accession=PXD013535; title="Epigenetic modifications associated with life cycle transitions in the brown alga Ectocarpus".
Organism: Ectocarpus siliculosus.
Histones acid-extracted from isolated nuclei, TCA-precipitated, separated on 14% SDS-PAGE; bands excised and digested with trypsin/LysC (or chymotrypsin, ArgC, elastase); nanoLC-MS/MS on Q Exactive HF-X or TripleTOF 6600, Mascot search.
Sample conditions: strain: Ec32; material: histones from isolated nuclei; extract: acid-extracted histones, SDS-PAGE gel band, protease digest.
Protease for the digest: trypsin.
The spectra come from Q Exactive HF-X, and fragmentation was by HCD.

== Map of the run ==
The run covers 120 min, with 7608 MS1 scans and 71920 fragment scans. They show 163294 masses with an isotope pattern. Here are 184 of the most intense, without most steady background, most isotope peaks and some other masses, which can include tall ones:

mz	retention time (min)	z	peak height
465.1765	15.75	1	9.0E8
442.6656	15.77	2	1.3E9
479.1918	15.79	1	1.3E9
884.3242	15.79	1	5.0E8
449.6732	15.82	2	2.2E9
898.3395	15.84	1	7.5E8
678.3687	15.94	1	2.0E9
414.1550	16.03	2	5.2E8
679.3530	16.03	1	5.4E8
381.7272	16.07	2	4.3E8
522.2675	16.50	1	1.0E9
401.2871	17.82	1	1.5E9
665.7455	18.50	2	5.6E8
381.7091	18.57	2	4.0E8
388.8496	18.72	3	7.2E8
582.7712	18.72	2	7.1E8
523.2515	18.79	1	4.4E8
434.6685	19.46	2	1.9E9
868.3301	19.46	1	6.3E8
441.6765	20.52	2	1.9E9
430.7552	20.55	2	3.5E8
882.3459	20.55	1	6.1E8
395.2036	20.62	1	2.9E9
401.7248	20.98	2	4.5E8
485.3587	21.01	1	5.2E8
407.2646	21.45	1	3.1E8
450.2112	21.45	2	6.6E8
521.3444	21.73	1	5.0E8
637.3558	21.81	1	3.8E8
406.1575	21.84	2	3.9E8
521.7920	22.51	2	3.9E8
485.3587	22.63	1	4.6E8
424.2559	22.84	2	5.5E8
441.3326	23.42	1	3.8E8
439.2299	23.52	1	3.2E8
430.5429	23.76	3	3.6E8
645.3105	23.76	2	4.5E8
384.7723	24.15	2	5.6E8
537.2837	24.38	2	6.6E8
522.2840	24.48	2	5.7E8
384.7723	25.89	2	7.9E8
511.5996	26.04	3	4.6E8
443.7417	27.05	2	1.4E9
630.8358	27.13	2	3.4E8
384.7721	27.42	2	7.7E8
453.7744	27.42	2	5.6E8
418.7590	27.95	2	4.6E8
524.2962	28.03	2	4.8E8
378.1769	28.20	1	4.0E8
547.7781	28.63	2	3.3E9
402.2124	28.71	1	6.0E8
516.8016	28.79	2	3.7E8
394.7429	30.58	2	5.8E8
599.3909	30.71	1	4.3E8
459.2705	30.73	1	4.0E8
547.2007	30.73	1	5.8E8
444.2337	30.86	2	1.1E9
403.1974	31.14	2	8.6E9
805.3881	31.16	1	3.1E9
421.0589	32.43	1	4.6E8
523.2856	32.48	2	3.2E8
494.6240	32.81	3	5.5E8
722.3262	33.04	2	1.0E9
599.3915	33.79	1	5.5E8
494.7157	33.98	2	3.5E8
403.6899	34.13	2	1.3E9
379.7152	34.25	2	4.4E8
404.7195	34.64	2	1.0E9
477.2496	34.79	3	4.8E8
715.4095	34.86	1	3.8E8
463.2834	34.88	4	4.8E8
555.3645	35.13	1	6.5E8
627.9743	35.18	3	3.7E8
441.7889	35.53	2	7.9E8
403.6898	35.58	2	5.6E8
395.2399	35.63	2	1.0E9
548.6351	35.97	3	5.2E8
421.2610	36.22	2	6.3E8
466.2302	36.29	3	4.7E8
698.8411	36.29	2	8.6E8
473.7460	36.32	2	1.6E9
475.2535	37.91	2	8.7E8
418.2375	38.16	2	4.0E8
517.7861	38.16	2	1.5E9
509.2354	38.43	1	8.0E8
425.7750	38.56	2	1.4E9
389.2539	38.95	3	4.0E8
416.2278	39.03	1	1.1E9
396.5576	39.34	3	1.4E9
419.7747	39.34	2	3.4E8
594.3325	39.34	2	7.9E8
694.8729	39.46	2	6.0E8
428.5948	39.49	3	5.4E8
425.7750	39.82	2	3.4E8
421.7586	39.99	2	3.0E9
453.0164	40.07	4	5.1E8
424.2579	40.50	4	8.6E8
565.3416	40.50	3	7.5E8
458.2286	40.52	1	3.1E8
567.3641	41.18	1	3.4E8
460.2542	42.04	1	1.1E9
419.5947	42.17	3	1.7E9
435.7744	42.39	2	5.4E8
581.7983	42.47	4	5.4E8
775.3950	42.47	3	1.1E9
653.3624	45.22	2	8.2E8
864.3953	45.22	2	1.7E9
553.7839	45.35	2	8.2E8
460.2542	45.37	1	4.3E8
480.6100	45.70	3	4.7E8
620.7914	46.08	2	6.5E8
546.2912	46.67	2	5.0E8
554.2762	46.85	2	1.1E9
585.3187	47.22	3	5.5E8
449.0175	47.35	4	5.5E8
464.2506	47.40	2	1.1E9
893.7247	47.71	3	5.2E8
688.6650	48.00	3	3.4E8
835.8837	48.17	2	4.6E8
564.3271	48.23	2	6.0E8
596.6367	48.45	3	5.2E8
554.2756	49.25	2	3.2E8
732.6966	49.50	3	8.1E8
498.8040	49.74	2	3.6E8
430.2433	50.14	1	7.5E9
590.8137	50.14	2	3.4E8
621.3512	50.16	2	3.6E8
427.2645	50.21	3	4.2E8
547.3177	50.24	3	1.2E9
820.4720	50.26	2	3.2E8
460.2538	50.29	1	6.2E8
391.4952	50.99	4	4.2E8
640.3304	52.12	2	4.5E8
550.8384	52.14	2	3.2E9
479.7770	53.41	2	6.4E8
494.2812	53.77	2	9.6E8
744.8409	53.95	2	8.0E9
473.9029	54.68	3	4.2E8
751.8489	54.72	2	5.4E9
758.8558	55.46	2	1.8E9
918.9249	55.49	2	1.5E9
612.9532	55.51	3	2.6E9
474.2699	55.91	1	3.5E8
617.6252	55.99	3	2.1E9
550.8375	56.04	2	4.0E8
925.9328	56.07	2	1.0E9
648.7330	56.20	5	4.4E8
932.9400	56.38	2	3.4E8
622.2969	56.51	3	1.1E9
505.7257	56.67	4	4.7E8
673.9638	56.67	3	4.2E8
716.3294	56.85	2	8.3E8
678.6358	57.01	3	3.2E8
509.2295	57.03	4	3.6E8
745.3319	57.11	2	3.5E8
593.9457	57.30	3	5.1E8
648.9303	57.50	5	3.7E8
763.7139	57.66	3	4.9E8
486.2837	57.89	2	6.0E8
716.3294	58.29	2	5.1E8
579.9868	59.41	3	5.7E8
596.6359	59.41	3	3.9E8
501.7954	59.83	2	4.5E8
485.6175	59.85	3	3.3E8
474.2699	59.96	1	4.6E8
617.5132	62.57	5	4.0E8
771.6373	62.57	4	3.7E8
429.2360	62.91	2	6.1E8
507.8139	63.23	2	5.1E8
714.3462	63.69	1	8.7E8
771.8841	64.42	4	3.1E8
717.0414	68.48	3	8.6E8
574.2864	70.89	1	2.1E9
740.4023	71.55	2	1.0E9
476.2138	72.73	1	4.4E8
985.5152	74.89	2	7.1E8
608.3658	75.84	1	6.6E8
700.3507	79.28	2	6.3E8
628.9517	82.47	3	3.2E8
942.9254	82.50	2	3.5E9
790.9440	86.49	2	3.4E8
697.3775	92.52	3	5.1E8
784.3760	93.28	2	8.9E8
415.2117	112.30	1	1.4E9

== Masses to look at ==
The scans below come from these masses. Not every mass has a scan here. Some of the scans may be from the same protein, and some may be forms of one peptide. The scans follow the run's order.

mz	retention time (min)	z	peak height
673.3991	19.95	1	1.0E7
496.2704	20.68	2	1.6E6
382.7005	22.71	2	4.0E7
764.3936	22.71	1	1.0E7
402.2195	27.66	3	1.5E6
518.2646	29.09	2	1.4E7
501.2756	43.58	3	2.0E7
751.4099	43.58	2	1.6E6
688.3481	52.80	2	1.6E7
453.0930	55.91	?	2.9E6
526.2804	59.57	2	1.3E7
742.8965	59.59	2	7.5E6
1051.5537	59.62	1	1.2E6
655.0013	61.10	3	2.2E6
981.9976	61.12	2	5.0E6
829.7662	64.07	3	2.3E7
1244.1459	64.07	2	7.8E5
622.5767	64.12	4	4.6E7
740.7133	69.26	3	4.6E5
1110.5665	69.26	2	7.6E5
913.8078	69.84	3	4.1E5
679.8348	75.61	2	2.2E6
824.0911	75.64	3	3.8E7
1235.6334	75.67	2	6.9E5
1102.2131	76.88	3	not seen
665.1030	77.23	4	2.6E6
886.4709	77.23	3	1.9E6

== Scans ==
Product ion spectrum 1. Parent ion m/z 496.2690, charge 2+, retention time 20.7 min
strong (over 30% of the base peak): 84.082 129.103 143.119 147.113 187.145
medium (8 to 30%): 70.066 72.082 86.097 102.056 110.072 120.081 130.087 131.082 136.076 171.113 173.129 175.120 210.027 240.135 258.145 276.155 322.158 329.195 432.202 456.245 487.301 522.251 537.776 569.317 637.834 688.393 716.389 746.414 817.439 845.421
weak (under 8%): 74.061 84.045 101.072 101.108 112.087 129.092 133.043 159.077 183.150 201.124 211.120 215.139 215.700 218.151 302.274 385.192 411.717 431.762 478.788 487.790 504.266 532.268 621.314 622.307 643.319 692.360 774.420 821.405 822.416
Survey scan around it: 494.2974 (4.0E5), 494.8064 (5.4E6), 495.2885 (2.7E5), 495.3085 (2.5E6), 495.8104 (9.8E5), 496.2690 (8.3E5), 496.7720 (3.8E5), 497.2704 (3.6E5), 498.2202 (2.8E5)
Marked peaks:
y1	147.113
y2	276.155
b7	569.317
b8	716.389
b9	845.421
y1-H2O	129.103
y1-NH3	130.087
y2-H2O	258.145
b2-NH3	211.120
a8	688.393
a9	817.439
immonium E-H2O	84.045
immonium K-NH3	84.082
immonium K	101.108
immonium E	102.056
immonium R-NH3	112.087
immonium F	120.081
Candidate: ARAAAAGFEK
Probability correct: 0.90
Other possibilities: none close
Protein: Photosystem II CP43 reaction center protein (psbC, D1J6Z5)

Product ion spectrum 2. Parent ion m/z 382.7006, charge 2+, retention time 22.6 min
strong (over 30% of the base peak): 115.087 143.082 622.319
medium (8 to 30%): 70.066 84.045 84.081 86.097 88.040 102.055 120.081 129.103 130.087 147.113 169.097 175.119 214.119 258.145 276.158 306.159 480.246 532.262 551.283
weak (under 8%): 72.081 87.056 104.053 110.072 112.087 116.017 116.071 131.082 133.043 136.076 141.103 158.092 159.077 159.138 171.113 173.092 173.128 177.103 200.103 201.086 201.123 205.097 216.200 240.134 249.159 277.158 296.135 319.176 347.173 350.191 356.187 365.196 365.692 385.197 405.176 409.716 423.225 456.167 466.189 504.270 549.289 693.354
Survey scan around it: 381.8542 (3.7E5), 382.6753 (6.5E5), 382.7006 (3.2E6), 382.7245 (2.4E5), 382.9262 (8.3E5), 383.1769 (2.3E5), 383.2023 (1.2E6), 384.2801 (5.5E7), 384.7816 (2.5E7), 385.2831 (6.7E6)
Marked peaks:
y1	147.113
y2	276.158
y3	423.225
y4	480.246
y5	551.283
y6	622.319
y7	693.354
b2	143.082
b3	214.119
y1-H2O	129.103
y1-NH3	130.087
y2-H2O	258.145
a2	115.087
GF-CO internal	177.103
AAG internal	200.103
GF internal	205.097
AAGF internal	347.173
AGFE internal	405.176
immonium E-H2O	84.045
immonium K-NH3	84.081
immonium E	102.055
immonium F	120.081
Candidate: AAAAGFEK
Probability correct: 0.99
Other possibilities: none close
Protein: Photosystem II CP43 reaction center protein (psbC, D1J6Z5)

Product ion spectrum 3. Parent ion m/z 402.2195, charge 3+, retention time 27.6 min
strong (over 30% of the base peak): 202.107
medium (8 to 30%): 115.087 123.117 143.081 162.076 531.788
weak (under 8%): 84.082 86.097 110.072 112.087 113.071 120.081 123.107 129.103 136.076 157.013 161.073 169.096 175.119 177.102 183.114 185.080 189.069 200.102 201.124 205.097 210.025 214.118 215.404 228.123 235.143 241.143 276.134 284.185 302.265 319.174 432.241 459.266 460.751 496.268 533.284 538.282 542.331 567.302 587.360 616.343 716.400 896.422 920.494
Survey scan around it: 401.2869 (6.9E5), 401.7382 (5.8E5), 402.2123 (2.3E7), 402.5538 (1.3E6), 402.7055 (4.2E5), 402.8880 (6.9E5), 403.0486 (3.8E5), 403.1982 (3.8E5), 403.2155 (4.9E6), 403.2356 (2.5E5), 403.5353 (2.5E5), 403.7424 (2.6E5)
Against scan 2, the neutral mass is about 440.25 Da heavier. Recurring here: that scan's b2 and b3. Moved by the same mass: that scan's y1 to 587.360 (y5 here), y2 to 716.400 (y6 here), y4 to 920.494 (y8 here).
Marked peaks:
y1	175.119
y4	459.266
y5	587.360
y6	716.400
y7++	432.241
y8	920.494
y8++	460.751
y9++	496.268
y10++	531.788
y11++	567.302
b2	143.081
b3	214.118
a2	115.087
AAG internal	200.102
AGF internal	276.134
immonium K-NH3	84.082
immonium L/I	86.097
immonium R-NH3	112.087
immonium F	120.081
Candidate: AAAAGFEKGINR
Probability correct: 0.99
Other possibilities: none close
Protein: Photosystem II CP43 reaction center protein (psbC, D1J6Z5)

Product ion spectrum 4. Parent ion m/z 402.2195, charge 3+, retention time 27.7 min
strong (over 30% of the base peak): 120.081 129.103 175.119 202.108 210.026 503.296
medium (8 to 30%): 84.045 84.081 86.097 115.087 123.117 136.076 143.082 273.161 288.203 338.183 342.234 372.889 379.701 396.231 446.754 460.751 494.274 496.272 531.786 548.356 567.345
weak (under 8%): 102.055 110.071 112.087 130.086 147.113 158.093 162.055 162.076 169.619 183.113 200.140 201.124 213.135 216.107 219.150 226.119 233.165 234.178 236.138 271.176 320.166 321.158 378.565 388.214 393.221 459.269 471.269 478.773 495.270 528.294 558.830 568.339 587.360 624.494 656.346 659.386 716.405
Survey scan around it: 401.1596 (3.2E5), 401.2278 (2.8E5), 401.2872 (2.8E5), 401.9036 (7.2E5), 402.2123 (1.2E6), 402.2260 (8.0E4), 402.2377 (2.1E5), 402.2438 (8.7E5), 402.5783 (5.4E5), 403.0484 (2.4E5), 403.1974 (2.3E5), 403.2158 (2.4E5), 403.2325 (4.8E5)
The same precursor as scan 3 and at about the same time. Shared peaks include that scan's b2, y1, y4, y5, y6, y8++, y9++ and y10++.
Marked peaks:
y1	175.119
y4	459.269
y5	587.360
y6	716.405
y8++	460.751
y9++	496.272
y10++	531.786
b2	143.082
y1-NH3	158.093
a2	115.087
immonium E-H2O	84.045
immonium K-NH3	84.081
immonium L/I	86.097
immonium E	102.055
immonium R-NH3	112.087
immonium F	120.081
Candidate: AAAAGFEKGINR
Probability correct: 0.95
Other possibilities: none close
Protein: Photosystem II CP43 reaction center protein (psbC, D1J6Z5)

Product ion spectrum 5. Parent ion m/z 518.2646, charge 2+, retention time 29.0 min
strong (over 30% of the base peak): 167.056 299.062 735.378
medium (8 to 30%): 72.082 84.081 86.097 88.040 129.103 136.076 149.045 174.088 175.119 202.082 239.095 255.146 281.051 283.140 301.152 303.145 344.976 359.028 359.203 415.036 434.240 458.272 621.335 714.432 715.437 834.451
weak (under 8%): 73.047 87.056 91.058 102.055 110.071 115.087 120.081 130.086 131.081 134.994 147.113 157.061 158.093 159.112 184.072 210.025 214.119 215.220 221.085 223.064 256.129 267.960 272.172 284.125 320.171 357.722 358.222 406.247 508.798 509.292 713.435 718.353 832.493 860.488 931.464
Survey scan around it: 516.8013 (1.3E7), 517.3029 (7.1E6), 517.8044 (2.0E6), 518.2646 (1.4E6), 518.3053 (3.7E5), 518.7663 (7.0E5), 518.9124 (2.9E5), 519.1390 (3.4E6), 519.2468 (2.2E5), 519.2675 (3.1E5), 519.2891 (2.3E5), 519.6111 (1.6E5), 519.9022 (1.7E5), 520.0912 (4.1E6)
Marked peaks:
y1	175.119
y2	272.172
y3	359.203
y4	458.272
y5	621.335
y6	735.378
y7	834.451
b2	202.082
b3	301.152
y1-NH3	158.093
y2-NH3	255.146
y6-NH3	718.353
b2-H2O	184.072
b3-H2O	283.140
b3-NH3	284.125
a1	87.056
a2	174.088
immonium V	72.082
immonium Y	136.076
Candidate: NSVNYVSPR
Probability correct: 0.99
Other possibilities: none close
Protein: Photosystem II CP43 reaction center protein (psbC, D1J6Z5)

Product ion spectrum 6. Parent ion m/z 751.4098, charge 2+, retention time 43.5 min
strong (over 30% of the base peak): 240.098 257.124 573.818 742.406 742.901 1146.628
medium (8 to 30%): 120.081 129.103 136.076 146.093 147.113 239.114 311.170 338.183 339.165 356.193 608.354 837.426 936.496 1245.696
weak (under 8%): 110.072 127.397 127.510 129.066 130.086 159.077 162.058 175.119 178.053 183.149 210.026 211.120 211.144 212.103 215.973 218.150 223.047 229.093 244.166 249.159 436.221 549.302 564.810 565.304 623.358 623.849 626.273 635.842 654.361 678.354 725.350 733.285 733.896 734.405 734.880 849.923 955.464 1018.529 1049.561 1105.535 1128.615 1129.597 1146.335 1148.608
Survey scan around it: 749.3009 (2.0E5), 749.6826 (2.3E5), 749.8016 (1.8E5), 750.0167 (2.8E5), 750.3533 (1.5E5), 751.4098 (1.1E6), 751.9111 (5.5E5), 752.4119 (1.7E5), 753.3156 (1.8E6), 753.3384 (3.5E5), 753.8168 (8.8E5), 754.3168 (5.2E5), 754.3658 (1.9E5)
Marked peaks:
y1	147.113
y2	218.150
y5	608.354
y7	837.426
y8	936.496
y9	1049.561
y10	1146.628
y10++	573.818
y11	1245.696
y11++	623.358
b2	257.124
b3	356.193
b12++	678.354
y1-H2O	129.103
y1-NH3	130.086
y10-H2O	1128.615
y10-NH3	1129.597
y10-H2O++	564.810
y10-NH3++	565.304
b2-H2O	239.114
b2-NH3	240.098
b3-H2O	338.183
b3-NH3	339.165
b4-NH3	436.221
b5-NH3	549.302
p-H2O++	742.406
p-NH3++	742.901
SA internal	159.077
PL-CO internal	183.149
PL internal	211.144
immonium F	120.081
Candidate: QQVPLVNDRFSAK
Probability correct: 0.99
Other possibilities: none close
Protein: Cytochrome b559 subunit alpha (psbE, D1J7D5)

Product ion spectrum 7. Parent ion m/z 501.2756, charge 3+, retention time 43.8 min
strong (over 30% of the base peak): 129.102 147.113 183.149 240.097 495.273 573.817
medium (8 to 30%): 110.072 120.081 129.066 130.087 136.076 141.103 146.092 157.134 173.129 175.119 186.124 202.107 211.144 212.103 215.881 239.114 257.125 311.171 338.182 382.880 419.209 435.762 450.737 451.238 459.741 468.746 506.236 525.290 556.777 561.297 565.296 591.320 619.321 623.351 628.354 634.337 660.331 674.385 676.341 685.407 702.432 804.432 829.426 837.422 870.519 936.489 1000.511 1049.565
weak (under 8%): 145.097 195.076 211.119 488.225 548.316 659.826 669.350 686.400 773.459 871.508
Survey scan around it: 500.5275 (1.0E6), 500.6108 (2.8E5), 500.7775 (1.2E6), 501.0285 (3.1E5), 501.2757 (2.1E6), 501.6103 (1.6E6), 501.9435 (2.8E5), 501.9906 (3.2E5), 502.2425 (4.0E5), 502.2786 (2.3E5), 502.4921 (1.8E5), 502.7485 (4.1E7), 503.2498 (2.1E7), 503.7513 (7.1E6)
The same neutral mass as scan 6, at another charge and at about the same time. The peaks in common include that scan's b2, y1, y7, y8, y9, y10++ and y11++.
Marked peaks:
y1	147.113
y7	837.422
y8	936.489
y8++	468.746
y9	1049.565
y9++	525.290
y10++	573.817
y10+++	382.880
y11++	623.351
b2	257.125
y1-H2O	129.102
y1-NH3	130.087
y5-NH3	591.320
y8-H2O++	459.741
b2-H2O	239.114
b2-NH3	240.097
b3-H2O	338.182
b5-H2O	548.316
b12-H2O++	669.350
p-H2O+++	495.273
PL-CO internal	183.149
PL internal	211.144
DRFS internal	506.236
immonium F	120.081
Candidate: QQVPLVNDRFSAK
Probability correct: 0.99
Other possibilities: none close
Protein: Cytochrome b559 subunit alpha (psbE, D1J7D5)

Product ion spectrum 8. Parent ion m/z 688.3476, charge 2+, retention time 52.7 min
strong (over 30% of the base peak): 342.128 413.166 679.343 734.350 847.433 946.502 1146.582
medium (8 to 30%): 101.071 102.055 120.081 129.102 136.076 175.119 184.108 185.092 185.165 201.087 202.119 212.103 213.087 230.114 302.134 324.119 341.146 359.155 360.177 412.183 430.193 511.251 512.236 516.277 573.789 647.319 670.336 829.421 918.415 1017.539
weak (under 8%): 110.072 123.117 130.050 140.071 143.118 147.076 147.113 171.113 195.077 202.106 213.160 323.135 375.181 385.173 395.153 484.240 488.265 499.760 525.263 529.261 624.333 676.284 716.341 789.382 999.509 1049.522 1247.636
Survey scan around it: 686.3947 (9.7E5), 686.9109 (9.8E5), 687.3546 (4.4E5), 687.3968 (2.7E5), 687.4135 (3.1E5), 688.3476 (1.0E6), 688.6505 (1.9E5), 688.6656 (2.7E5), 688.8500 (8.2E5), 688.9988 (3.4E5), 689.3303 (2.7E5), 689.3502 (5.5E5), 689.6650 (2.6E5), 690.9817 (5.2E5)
Marked peaks:
y5	647.319
y6	734.350
y7	847.433
y8	946.502
y9	1017.539
y10	1146.582
y10++	573.789
y11	1247.636
b2	230.114
b3	359.155
b4	430.193
b5	529.261
y6-H2O	716.341
y7-H2O	829.421
b2-H2O	212.103
b2-NH3	213.087
b3-H2O	341.146
b3-NH3	342.128
b4-H2O	412.183
b4-NH3	413.166
b5-H2O	511.251
b5-NH3	512.236
b6-H2O	624.333
a1	101.071
a2	202.119
p-H2O++	679.343
AV-CO internal	143.118
AV internal	171.113
VL-CO internal	185.165
EA internal	201.087
VL internal	213.160
TEA internal	302.134
immonium E	102.055
Candidate: QTEAVLSM[+15.9949]RPID
Probability correct: 0.90
Other possibilities: QTEAVLSMRP[+15.9949]ID (0.05)
Positional isomers that this scan does not fully resolve.
Protein: Photosystem II CP43 reaction center protein (psbC, D1J6Z5)

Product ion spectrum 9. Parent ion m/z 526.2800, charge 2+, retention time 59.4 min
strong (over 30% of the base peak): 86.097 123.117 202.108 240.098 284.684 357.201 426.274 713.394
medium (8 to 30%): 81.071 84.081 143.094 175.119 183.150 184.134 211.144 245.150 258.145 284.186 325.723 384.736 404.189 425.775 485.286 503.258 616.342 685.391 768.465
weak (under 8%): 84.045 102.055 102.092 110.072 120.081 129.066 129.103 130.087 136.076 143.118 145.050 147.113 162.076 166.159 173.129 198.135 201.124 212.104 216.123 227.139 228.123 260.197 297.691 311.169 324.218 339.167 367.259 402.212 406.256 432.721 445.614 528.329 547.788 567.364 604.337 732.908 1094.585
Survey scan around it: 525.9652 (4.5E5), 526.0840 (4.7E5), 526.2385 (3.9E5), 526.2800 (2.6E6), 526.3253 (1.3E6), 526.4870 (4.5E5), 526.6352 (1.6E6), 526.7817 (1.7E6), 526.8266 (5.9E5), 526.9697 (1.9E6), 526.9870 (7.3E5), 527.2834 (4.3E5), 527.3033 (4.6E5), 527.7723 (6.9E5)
Marked peaks:
y1	175.119
y3	404.189
y4	503.258
y5	616.342
y6	713.394
y6++	357.201
b2	240.098
b3	339.167
a1	84.045
a2	212.104
a3	311.169
immonium L/I	86.097
Candidate: [-17.0265]-QQVPLVNDR
Probability correct: 0.99
Other possibilities: none close
Protein: Cytochrome b559 subunit alpha (psbE, D1J7D5)

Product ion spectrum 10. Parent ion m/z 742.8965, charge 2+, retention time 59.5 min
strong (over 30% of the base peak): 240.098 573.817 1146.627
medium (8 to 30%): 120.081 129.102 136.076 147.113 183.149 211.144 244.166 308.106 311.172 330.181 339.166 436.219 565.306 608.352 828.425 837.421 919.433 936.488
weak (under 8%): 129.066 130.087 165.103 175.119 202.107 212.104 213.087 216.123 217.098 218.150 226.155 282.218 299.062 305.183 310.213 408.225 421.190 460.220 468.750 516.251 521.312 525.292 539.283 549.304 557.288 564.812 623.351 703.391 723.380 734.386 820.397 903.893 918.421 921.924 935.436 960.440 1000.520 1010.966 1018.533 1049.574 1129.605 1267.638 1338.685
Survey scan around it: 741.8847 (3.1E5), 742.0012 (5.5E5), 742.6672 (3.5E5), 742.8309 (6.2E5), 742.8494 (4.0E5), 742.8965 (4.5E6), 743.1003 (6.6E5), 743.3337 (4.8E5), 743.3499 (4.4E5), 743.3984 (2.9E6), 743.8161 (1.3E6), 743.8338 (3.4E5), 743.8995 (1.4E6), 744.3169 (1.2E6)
Relative to scan 7, the neutral mass is about 17.03 Da lighter. The peaks in common include scan 7's y1, y7, y8, y8++, y9, y9++, y10++ and y11++. Shifted by that mass: scan 7's b2 to 240.098.
Marked peaks:
y1	147.113
y2	218.150
y3	305.183
y5	608.352
y6	723.380
y7	837.421
y8	936.488
y8++	468.750
y9	1049.574
y9++	525.292
y10	1146.627
y10++	573.817
y11++	623.351
b2	240.098
b3	339.166
b4	436.219
b5	549.304
b11	1267.638
b12	1338.685
y1-H2O	129.102
y1-NH3	130.087
y7-NH3	820.397
y10-NH3	1129.605
y10-H2O++	564.812
y10-NH3++	565.306
a2	212.104
a3	311.172
a4	408.225
a5	521.312
p-NH3++	734.386
PL-CO internal	183.149
PL internal	211.144
VPL internal	310.213
PLVND internal	539.283
immonium F	120.081
Candidate: [-17.0265]-QQVPLVNDRFSAK
Probability correct: 0.99
Other possibilities: none close
Protein: Cytochrome b559 subunit alpha (psbE, D1J7D5)

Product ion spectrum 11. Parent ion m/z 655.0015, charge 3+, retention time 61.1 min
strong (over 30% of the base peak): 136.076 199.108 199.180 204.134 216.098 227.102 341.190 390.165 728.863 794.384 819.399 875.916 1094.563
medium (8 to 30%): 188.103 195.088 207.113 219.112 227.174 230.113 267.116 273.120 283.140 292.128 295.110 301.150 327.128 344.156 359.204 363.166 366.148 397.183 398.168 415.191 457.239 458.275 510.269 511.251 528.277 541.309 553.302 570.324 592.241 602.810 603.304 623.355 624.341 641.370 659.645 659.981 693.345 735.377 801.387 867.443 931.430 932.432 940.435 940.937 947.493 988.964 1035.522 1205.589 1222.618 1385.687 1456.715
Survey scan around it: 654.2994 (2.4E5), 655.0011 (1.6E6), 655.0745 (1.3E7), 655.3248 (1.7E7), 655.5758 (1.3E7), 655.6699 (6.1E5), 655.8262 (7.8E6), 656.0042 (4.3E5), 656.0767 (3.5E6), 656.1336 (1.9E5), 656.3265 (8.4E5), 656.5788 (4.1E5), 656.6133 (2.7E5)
Against scan 5, this peptide measures about 927.47 Da heavier. Shared peaks include scan 5's b3, y3, y4 and y6.
Marked peaks:
y3	359.204
y4	458.275
y6	735.377
y9	1035.522
b3	301.150
b5	415.191
y3-H2O	341.190
b3-H2O	283.140
b5-H2O	397.183
b5-NH3	398.168
immonium Y	136.076
Candidate: NSVGGVATEINSVNYVSPR
Probability correct: 0.90
Other possibilities: none close
Protein: Photosystem II CP43 reaction center protein (psbC, D1J6Z5)

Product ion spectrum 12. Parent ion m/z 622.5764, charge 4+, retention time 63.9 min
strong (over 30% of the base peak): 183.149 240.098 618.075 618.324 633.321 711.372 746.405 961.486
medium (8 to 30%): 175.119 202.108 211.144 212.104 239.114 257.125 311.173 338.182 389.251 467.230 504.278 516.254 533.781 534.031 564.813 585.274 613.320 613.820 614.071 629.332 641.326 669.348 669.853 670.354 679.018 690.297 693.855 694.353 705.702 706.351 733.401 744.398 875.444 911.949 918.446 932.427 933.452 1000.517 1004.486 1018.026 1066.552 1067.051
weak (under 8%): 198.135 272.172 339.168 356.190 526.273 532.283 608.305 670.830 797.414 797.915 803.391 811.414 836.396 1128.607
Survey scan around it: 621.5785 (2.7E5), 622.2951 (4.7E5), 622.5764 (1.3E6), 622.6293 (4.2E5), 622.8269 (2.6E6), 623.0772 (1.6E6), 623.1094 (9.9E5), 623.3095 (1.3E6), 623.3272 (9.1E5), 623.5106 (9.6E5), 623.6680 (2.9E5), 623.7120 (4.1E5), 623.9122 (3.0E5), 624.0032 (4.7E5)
Compared with scan 6, this peptide measures about 985.47 Da heavier. The peaks in common include scan 6's b2 and b3. Shifted by that mass, divided by the ion's charge: that scan's y10++ to 1066.552 (y18++ here).
Marked peaks:
y1	175.119
y3	389.251
y4	504.278
y5	633.321
y6	746.405
y7	875.444
y8	1004.486
y13++	797.414
y15++	911.949
y15+++	608.305
y16++	961.486
y16+++	641.326
y17++	1018.026
y17+++	679.018
y18++	1066.552
y18+++	711.372
y18++++	533.781
y19+++	744.398
b2	257.125
b3	356.190
b2-H2O	239.114
b2-NH3	240.098
b3-H2O	338.182
b3-NH3	339.168
b12-H2O++	669.348
b13-H2O++	733.401
b14-H2O++	797.915
p-H2O++++	618.075
p-NH3++++	618.324
PL-CO internal	183.149
PL internal	211.144
y18++++ M+1	534.031
b12-H2O++ M+1	669.853
b12-H2O++ M+2	670.354
y18++ M+1	1067.051
Candidate: QQVPLVNDRFSAKEELEDLTR
Probability correct: 0.99
Other possibilities: none close
Protein: Cytochrome b559 subunit alpha (psbE, D1J7D5)

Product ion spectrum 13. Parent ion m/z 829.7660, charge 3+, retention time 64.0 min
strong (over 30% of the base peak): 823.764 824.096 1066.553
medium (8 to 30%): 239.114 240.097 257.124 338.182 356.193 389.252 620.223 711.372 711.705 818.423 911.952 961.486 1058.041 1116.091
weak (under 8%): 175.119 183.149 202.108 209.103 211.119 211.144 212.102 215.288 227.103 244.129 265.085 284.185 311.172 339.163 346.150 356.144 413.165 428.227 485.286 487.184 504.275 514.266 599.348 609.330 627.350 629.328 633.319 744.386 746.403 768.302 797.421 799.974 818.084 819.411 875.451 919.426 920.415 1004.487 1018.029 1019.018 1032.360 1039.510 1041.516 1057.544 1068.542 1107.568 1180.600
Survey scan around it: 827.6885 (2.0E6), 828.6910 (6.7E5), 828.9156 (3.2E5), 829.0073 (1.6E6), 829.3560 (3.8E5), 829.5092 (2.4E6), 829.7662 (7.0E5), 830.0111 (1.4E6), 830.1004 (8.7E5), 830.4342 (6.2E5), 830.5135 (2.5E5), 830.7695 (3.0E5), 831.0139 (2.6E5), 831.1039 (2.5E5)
Same neutral mass as scan 12, at another charge and at about the same time. The peaks in common include that scan's y7, y8, y13++, y15++, y16++, y17++, y18++ and y18+++.
Marked peaks:
y1	175.119
y3	389.252
y4	504.275
y5	633.319
y6	746.403
y7	875.451
y8	1004.487
y13++	797.421
y15++	911.952
y16++	961.486
y17++	1018.029
y18++	1066.553
y18+++	711.372
y19++	1116.091
b2	257.124
b3	356.193
y4-NH3++	244.129
y18-H2O++	1057.544
y18-NH3++	1058.041
y19-NH3++	1107.568
b2-H2O	239.114
b2-NH3	240.097
b3-H2O	338.182
b3-NH3	339.163
b10-NH3	1180.600
b18-NH3++	1041.516
p-H2O+++	823.764
p-NH3+++	824.096
PL-CO internal	183.149
PL internal	211.144
y18+++ M+1	711.705
Candidate: QQVPLVNDRFSAKEELEDLTR
Probability correct: 0.99
Other possibilities: none close
Protein: Cytochrome b559 subunit alpha (psbE, D1J7D5)

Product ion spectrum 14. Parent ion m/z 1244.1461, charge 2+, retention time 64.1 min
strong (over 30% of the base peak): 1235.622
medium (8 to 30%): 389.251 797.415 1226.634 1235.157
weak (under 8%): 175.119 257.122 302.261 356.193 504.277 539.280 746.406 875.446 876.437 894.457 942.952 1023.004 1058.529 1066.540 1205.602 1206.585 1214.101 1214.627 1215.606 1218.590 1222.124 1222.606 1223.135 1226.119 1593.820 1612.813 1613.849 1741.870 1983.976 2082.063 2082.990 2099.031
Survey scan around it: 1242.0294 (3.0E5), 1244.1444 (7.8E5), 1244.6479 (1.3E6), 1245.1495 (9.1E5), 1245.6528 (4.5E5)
Same neutral mass as scan 12, in a different charge state and at about the same time. The peaks in common include that scan's b3, y1, y3, y4, y6, y7, y13++ and y18++.
Marked peaks:
y1	175.119
y3	389.251
y4	504.277
y6	746.406
y7	875.446
y13	1593.820
y13++	797.415
y18++	1066.540
b2	257.122
b3	356.193
b8	894.457
b15	1741.870
b18	2099.031
p-H2O++	1235.157
p-NH3++	1235.622
PLVND internal	539.280
Candidate: QQVPLVNDRFSAKEELEDLTR
Probability correct: 0.90
Other possibilities: none close
Protein: Cytochrome b559 subunit alpha (psbE, D1J7D5)

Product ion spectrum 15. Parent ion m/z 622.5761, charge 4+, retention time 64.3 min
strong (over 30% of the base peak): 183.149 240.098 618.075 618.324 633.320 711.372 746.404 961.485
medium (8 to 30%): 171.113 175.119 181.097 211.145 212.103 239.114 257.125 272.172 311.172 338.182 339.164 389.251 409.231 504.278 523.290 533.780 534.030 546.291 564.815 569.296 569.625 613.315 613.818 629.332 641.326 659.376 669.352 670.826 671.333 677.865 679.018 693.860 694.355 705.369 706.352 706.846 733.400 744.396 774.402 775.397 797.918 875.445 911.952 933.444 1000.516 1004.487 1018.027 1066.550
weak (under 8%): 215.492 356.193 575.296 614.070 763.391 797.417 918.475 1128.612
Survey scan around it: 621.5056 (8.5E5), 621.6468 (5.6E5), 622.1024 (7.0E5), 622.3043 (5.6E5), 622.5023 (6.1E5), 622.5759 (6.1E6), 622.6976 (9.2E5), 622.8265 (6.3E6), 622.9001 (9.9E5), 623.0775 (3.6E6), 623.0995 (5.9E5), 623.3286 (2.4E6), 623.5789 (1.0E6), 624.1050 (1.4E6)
Same neutral mass as scan 13, at another charge and at about the same time. The peaks in common include that scan's y7, y8, y13++, y15++, y16++, y17++, y18++ and y18+++.
Marked peaks:
y1	175.119
y3	389.251
y4	504.278
y5	633.320
y6	746.404
y7	875.445
y8	1004.487
y13++	797.417
y15++	911.952
y16++	961.485
y16+++	641.326
y17++	1018.027
y17+++	679.018
y18++	1066.550
y18+++	711.372
y18++++	533.780
y19+++	744.396
b2	257.125
b3	356.193
b2-H2O	239.114
b2-NH3	240.098
b3-H2O	338.182
b3-NH3	339.164
b12-H2O++	669.352
b13-H2O++	733.400
b14-H2O++	797.918
p-H2O++++	618.075
p-NH3++++	618.324
PL-CO internal	183.149
PL internal	211.145
y18++++ M+1	534.030
Candidate: QQVPLVNDRFSAKEELEDLTR
Probability correct: 0.99
Other possibilities: none close
Protein: Cytochrome b559 subunit alpha (psbE, D1J7D5)

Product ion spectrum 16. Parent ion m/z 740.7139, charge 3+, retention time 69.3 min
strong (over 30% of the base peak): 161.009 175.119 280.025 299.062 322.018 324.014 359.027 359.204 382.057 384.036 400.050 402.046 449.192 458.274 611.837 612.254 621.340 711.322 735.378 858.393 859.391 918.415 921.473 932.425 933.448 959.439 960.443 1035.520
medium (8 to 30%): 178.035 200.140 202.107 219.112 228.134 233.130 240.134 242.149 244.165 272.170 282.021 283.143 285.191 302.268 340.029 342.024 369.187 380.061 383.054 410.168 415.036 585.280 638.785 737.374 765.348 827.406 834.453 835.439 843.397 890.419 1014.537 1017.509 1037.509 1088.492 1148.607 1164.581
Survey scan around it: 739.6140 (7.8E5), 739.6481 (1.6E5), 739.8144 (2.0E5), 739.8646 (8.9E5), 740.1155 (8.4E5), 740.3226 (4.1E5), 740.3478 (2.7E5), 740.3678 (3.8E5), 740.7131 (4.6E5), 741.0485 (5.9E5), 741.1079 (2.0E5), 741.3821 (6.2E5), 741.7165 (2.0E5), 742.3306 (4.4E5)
Compared with scan 11, this peptide measures about 257.14 Da heavier. Shared peaks include scan 11's y3, y4, y6 and y9.
Marked peaks:
y1	175.119
y2	272.170
y3	359.204
y4	458.274
y5	621.340
y6	735.378
y7	834.453
y8	921.473
y9	1035.520
y10	1148.607
y9-H2O	1017.509
b3-H2O	240.134
GVA internal	228.134
Candidate: GSLNSVGGVATEINSVNYVSPR
Probability correct: 0.90
Other possibilities: none close
Protein: Photosystem II CP43 reaction center protein (psbC, D1J6Z5)

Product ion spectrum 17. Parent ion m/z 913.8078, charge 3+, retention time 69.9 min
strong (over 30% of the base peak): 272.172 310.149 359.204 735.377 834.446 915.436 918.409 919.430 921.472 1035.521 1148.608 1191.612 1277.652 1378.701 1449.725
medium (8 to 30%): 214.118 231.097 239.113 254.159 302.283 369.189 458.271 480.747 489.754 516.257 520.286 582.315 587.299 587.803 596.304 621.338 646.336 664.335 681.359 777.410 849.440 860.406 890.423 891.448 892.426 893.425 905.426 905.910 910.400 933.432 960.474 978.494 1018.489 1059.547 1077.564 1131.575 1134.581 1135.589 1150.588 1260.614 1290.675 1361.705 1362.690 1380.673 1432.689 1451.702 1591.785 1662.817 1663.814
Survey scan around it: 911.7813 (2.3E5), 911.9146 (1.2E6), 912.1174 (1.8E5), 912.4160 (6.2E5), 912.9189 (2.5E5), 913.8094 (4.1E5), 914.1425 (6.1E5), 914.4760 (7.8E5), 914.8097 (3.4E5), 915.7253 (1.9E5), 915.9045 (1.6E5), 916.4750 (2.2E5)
Compared with scan 16, the neutral mass is about 519.28 Da heavier. Recurring here: scan 16's y3, y4, y5, y6, y7, y8, y9 and y10.
Marked peaks:
y2	272.172
y3	359.204
y4	458.271
y5	621.338
y6	735.377
y7	834.446
y8	921.472
y9	1035.521
y10	1148.608
y11	1277.652
y12	1378.701
y13	1449.725
y16	1662.817
b2	239.113
b3	310.149
b5	520.286
b7	664.335
b8	777.410
b10	978.494
b10++	489.754
b11	1077.564
b12	1134.581
b13	1191.612
b13++	596.304
b14	1290.675
b15	1361.705
b15++	681.359
b17	1591.785
y2-H2O	254.159
y9-NH3	1018.489
y10-NH3	1131.575
y11-NH3	1260.614
y13-NH3	1432.689
b7-H2O	646.336
b10-H2O	960.474
b10-H2O++	480.747
b11-H2O	1059.547
b13-H2O++	587.299
b13-NH3++	587.803
VN internal	214.118
TE internal	231.097
b12 M+1	1135.589
y16 M+1	1663.814
Candidate: THAPLGSLNSVGGVATEINSVNYVSPR
Probability correct: 0.99
Other possibilities: none close
Protein: Photosystem II CP43 reaction center protein (psbC, D1J6Z5)

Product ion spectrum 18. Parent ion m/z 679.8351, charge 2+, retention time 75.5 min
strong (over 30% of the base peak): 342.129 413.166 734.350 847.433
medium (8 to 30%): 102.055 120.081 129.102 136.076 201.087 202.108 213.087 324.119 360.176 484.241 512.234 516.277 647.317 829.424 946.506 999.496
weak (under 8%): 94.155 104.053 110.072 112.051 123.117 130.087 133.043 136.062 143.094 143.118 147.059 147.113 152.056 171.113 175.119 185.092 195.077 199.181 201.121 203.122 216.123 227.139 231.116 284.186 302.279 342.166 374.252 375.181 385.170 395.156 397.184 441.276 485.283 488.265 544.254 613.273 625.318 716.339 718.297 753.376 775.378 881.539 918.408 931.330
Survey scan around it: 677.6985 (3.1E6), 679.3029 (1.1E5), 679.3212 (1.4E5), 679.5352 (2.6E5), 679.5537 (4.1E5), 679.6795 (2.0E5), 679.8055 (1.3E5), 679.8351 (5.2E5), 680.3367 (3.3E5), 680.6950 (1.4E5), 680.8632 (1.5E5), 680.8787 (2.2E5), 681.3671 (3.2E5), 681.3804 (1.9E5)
Against scan 8, this peptide measures about 17.03 Da lighter. The peaks in common include scan 8's y5, y6, y7 and y8. Shifted by that mass: that scan's b2 to 213.087, b3 to 342.129, b4 to 413.166, b5 to 512.234.
Marked peaks:
y3	360.176
y4	516.277
y5	647.317
y6	734.350
y7	847.433
y8	946.506
b2	213.087
b3	342.129
b4	413.166
b5	512.234
b6	625.318
b9	999.496
y3-H2O	342.166
y6-H2O	716.339
y7-H2O	829.424
b2-H2O	195.077
b3-H2O	324.119
b4-H2O	395.156
a2	185.092
a4	385.170
a5	484.241
AV-CO internal	143.118
AV internal	171.113
EA internal	201.087
P[+15.9949]I internal	227.139
SMR internal	375.181
LSMR internal	488.265
immonium E	102.055
immonium M	104.053
Candidate: [-17.0265]-QTEAVLSMRP[+15.9949]ID
Probability correct: 0.80
Other possibilities: [-17.0265]-QTEAVLSM[+15.9949]RPID (0.20)
Positional isomers that this scan does not fully resolve.
Protein: Photosystem II CP43 reaction center protein (psbC, D1J6Z5)

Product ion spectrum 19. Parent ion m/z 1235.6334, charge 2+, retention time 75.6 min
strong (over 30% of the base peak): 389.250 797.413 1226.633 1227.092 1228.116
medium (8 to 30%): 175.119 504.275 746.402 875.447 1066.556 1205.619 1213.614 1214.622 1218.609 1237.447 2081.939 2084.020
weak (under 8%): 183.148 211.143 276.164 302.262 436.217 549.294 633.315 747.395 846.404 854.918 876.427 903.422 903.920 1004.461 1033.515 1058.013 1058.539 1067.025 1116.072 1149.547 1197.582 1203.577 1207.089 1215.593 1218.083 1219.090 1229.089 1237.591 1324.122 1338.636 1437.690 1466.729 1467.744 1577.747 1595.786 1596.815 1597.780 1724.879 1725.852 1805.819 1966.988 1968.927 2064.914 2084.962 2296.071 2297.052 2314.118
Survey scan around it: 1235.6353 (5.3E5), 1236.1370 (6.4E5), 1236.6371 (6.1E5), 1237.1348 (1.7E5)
Compared with scan 15, this peptide measures about 17.02 Da lighter. Recurring here: scan 15's y1, y3, y4, y5, y6, y7, y13++ and y18++.
Marked peaks:
y1	175.119
y2	276.164
y3	389.250
y4	504.275
y5	633.315
y6	746.402
y7	875.447
y13++	797.413
y14++	854.918
y18++	1066.556
y19++	1116.072
b4	436.217
b5	549.294
b14	1595.786
b15	1724.879
b17	1966.988
y14-NH3++	846.404
y15-NH3++	903.422
p-H2O++	1226.633
PL-CO internal	183.148
PL internal	211.143
y15-NH3++ M+1	903.920
Candidate: [-17.0265]-QQVPLVNDRFSAKEELEDLTR
Probability correct: 0.99
Other possibilities: none close
Protein: Cytochrome b559 subunit alpha (psbE, D1J7D5)

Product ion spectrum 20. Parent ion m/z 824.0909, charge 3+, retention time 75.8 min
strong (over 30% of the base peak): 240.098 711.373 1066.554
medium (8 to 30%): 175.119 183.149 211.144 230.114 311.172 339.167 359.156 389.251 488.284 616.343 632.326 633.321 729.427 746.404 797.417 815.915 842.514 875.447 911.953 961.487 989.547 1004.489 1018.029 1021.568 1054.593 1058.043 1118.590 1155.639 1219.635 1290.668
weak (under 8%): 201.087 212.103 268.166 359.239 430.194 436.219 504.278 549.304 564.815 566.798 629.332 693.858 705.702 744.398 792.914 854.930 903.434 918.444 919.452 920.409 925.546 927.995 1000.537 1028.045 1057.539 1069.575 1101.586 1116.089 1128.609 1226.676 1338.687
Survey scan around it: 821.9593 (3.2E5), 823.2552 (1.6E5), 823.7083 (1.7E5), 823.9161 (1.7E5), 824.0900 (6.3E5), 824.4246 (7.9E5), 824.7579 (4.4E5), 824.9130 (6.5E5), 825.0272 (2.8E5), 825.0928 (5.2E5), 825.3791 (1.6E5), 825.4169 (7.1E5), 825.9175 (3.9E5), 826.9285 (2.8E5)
The same neutral mass as scan 19, at another charge and at about the same time. Shared peaks include scan 19's y4, y5, y6, y7, y13++, y14++, y18++ and y19++.
Marked peaks:
y1	175.119
y3	389.251
y4	504.278
y5	633.321
y6	746.404
y7	875.447
y8	1004.489
y9++	566.798
y11	1290.668
y13++	797.417
y14++	854.930
y15++	911.953
y16++	961.487
y17++	1018.029
y18++	1066.554
y18+++	711.373
y19++	1116.089
b2	240.098
b3	339.167
b4	436.219
b5	549.304
b12	1338.687
y15-NH3++	903.434
y18-NH3++	1058.043
b7-H2O	744.398
a2	212.103
a3	311.172
PL-CO internal	183.149
PL internal	211.144
Candidate: [-17.0265]-QQVPLVNDRFSAKEELEDLTR
Probability correct: 0.99
Other possibilities: none close
Protein: Cytochrome b559 subunit alpha (psbE, D1J7D5)
Probable second peptide in the scan: TGAEATEM[+15.9949]LLQEALR, 2+, precursor 824.91. Ions: b3 230.114, b4 359.156, y3 359.239, b5 430.194, y4 488.284, y5 616.343, y6 729.427, y7 842.514, b9 920.409, y8 989.547, y9 1118.590, y10 1219.635

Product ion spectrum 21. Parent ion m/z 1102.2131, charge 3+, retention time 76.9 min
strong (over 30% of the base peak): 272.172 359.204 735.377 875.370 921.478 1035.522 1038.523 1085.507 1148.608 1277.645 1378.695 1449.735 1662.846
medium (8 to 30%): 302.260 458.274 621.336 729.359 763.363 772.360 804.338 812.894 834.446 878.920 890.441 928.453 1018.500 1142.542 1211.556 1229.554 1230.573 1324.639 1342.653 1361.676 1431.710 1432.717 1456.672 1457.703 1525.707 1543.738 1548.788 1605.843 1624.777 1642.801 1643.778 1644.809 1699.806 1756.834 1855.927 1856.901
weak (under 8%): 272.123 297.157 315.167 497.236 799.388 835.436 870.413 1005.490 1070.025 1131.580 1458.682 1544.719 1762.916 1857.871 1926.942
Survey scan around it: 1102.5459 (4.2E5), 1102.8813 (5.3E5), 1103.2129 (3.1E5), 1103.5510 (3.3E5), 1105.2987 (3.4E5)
Relative to scan 17, this peptide measures about 565.22 Da heavier. Recurring here: scan 17's y7, y8, y9, y10, y11, y12, y13 and y16. Shifted by that mass: scan 17's b2 to 804.338 (b7 here), b3 to 875.370 (b8 here), b5 to 1085.507 (b10 here), b7 to 1229.554 (b12 here), b8 to 1342.653 (b13 here).
Marked peaks:
y2	272.172
y3	359.204
y4	458.274
y5	621.336
y6	735.377
y7	834.446
y8	921.478
y9	1035.522
y10	1148.608
y11	1277.645
y12	1378.695
y13	1449.735
y14	1548.788
y15	1605.843
y16	1662.846
b3	272.123
b7	804.338
b8	875.370
b10	1085.507
b11	1142.542
b12	1229.554
b13	1342.653
b14	1456.672
b15	1543.738
b15++	772.360
b16	1642.801
b17	1699.806
b18	1756.834
b18++	878.920
b19++	928.453
b20	1926.942
y9-NH3	1018.500
y10-NH3	1131.580
y12-NH3	1361.676
y13-H2O	1431.710
y13-NH3	1432.717
b12-H2O	1211.556
b13-H2O	1324.639
b15-H2O	1525.707
b15-H2O++	763.363
b16-H2O	1624.777
b16-H2O++	812.894
b18-NH3++	870.413
b21-H2O++	1005.490
b22-H2O++	1070.025
SLN-H2O internal	297.157
SLN internal	315.167
Candidate: AAEYMTHAPLGSLNSVGGVATEINSVNYVSPR
Probability correct: 0.99
Other possibilities: none close
Protein: Photosystem II CP43 reaction center protein (psbC, D1J6Z5)

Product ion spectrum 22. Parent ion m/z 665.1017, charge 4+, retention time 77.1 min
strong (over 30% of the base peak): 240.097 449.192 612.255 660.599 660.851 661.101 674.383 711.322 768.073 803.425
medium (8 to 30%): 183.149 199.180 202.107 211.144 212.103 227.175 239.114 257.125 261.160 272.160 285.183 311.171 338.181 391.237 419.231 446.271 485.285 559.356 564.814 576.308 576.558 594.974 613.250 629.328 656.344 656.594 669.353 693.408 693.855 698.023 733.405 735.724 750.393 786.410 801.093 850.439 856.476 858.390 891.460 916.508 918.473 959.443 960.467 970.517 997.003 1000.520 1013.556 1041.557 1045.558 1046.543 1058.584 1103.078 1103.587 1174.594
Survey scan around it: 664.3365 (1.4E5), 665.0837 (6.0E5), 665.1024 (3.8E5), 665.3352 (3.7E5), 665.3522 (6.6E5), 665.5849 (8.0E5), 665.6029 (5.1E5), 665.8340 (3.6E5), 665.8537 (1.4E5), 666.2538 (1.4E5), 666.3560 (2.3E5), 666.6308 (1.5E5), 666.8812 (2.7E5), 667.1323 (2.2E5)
Against scan 14, this peptide measures about 170.10 Da heavier. Shared peaks include that scan's b2. Moved by the same mass: that scan's y3 to 559.356 (y5 here), y4 to 674.383 (y6 here), y6 to 916.508 (y8 here), y7 to 1045.558 (y9 here).
Marked peaks:
y4	446.271
y5	559.356
y6	674.383
y7	803.425
y8	916.508
y9	1045.558
y10	1174.594
y17++	997.003
y18++	1046.543
y18+++	698.023
y19++	1103.078
y19+++	735.724
y20+++	768.073
y20++++	576.308
y21+++	801.093
b2	257.125
b2-H2O	239.114
b2-NH3	240.097
b3-H2O	338.181
b12-H2O++	669.353
b13-H2O++	733.405
p-H2O++++	660.599
p-NH3++++	660.851
PL-CO internal	183.149
PL internal	211.144
y20++++ M+1	576.558
p-NH3++++ M+1	661.101
y19++ M+1	1103.587
Candidate: QQVPLVNDRFSAKEELEDLTRGL
Probability correct: 0.99
Other possibilities: none close
Protein: Cytochrome b559 subunit alpha (psbE, D1J7D5)

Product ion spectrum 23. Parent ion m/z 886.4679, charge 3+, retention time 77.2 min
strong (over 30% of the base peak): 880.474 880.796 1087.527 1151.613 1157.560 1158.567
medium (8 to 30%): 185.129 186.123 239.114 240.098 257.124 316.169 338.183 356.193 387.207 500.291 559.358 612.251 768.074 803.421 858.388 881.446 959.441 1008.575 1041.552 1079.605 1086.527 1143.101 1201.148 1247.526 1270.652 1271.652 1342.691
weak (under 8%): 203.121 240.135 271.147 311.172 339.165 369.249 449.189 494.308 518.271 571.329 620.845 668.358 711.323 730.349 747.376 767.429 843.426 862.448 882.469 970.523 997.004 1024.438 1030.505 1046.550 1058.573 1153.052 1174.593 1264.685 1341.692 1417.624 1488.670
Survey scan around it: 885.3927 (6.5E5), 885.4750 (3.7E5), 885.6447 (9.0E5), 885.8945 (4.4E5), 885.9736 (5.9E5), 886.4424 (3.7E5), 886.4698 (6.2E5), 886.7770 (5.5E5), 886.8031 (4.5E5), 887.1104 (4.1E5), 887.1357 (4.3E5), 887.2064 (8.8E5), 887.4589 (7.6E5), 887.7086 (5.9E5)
Same neutral mass as scan 22, at another charge and at about the same time. Shared peaks include that scan's b2, y5, y7, y10, y17++, y18++ and y20+++.
Marked peaks:
y5	559.358
y7	803.421
y10	1174.593
y15++	882.469
y17++	997.004
y18++	1046.550
y20++	1151.613
y20+++	768.074
y21++	1201.148
b2	257.124
b3	356.193
y10-NH3	1157.560
y20-NH3++	1143.101
b2-H2O	239.114
b2-NH3	240.098
b3-H2O	338.183
b3-NH3	339.165
b15-H2O++	862.448
p-H2O+++	880.474
p-NH3+++	880.796
Candidate: QQVPLVNDRFSAKEELEDLTRGL
Probability correct: 0.90
Other possibilities: none close
Protein: Cytochrome b559 subunit alpha (psbE, D1J7D5)

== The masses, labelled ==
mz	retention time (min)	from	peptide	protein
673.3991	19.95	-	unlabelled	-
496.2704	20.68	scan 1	ARAAAAGFEK	psbC
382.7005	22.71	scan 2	AAAAGFEK	psbC
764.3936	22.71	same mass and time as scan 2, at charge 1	AAAAGFEK	psbC
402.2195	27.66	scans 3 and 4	AAAAGFEKGINR	psbC
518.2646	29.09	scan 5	NSVNYVSPR	psbC
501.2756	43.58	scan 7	QQVPLVNDRFSAK	psbE
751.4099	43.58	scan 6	QQVPLVNDRFSAK	psbE
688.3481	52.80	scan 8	QTEAVLSM[+15.9949]RPID (site uncertain)	psbC
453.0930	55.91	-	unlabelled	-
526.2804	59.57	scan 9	[-17.0265]-QQVPLVNDR	psbE
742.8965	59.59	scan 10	[-17.0265]-QQVPLVNDRFSAK	psbE
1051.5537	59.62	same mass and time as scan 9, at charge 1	[-17.0265]-QQVPLVNDR	psbE
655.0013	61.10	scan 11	NSVGGVATEINSVNYVSPR	psbC
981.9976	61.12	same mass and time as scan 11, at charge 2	NSVGGVATEINSVNYVSPR	psbC
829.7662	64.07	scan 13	QQVPLVNDRFSAKEELEDLTR	psbE
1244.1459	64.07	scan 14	QQVPLVNDRFSAKEELEDLTR	psbE
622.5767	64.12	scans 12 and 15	QQVPLVNDRFSAKEELEDLTR	psbE
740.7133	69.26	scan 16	GSLNSVGGVATEINSVNYVSPR	psbC
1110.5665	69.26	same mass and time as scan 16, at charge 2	GSLNSVGGVATEINSVNYVSPR	psbC
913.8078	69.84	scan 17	THAPLGSLNSVGGVATEINSVNYVSPR	psbC
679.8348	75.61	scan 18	[-17.0265]-QTEAVLSMRP[+15.9949]ID (site uncertain)	psbC
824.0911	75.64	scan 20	[-17.0265]-QQVPLVNDRFSAKEELEDLTR	psbE
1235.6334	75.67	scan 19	[-17.0265]-QQVPLVNDRFSAKEELEDLTR	psbE
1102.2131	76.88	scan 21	AAEYMTHAPLGSLNSVGGVATEINSVNYVSPR	psbC
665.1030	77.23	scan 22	QQVPLVNDRFSAKEELEDLTRGL	psbE
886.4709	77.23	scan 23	QQVPLVNDRFSAKEELEDLTRGL	psbE

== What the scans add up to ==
- Scans 1, 2, 3, 4, 5, 8, 11, 16, 17, 18 and 21: 9 peptides of Photosystem II CP43 reaction center protein (psbC, D1J6Z5). These scans cover residues 393-424 and 449-474 of its 474 residues.
- Scans 6, 7, 9, 10, 12, 13, 14, 15, 19, 20, 22 and 23: 4 peptides of Cytochrome b559 subunit alpha (psbE, D1J7D5). These scans cover residues 62-84 of its 84 residues.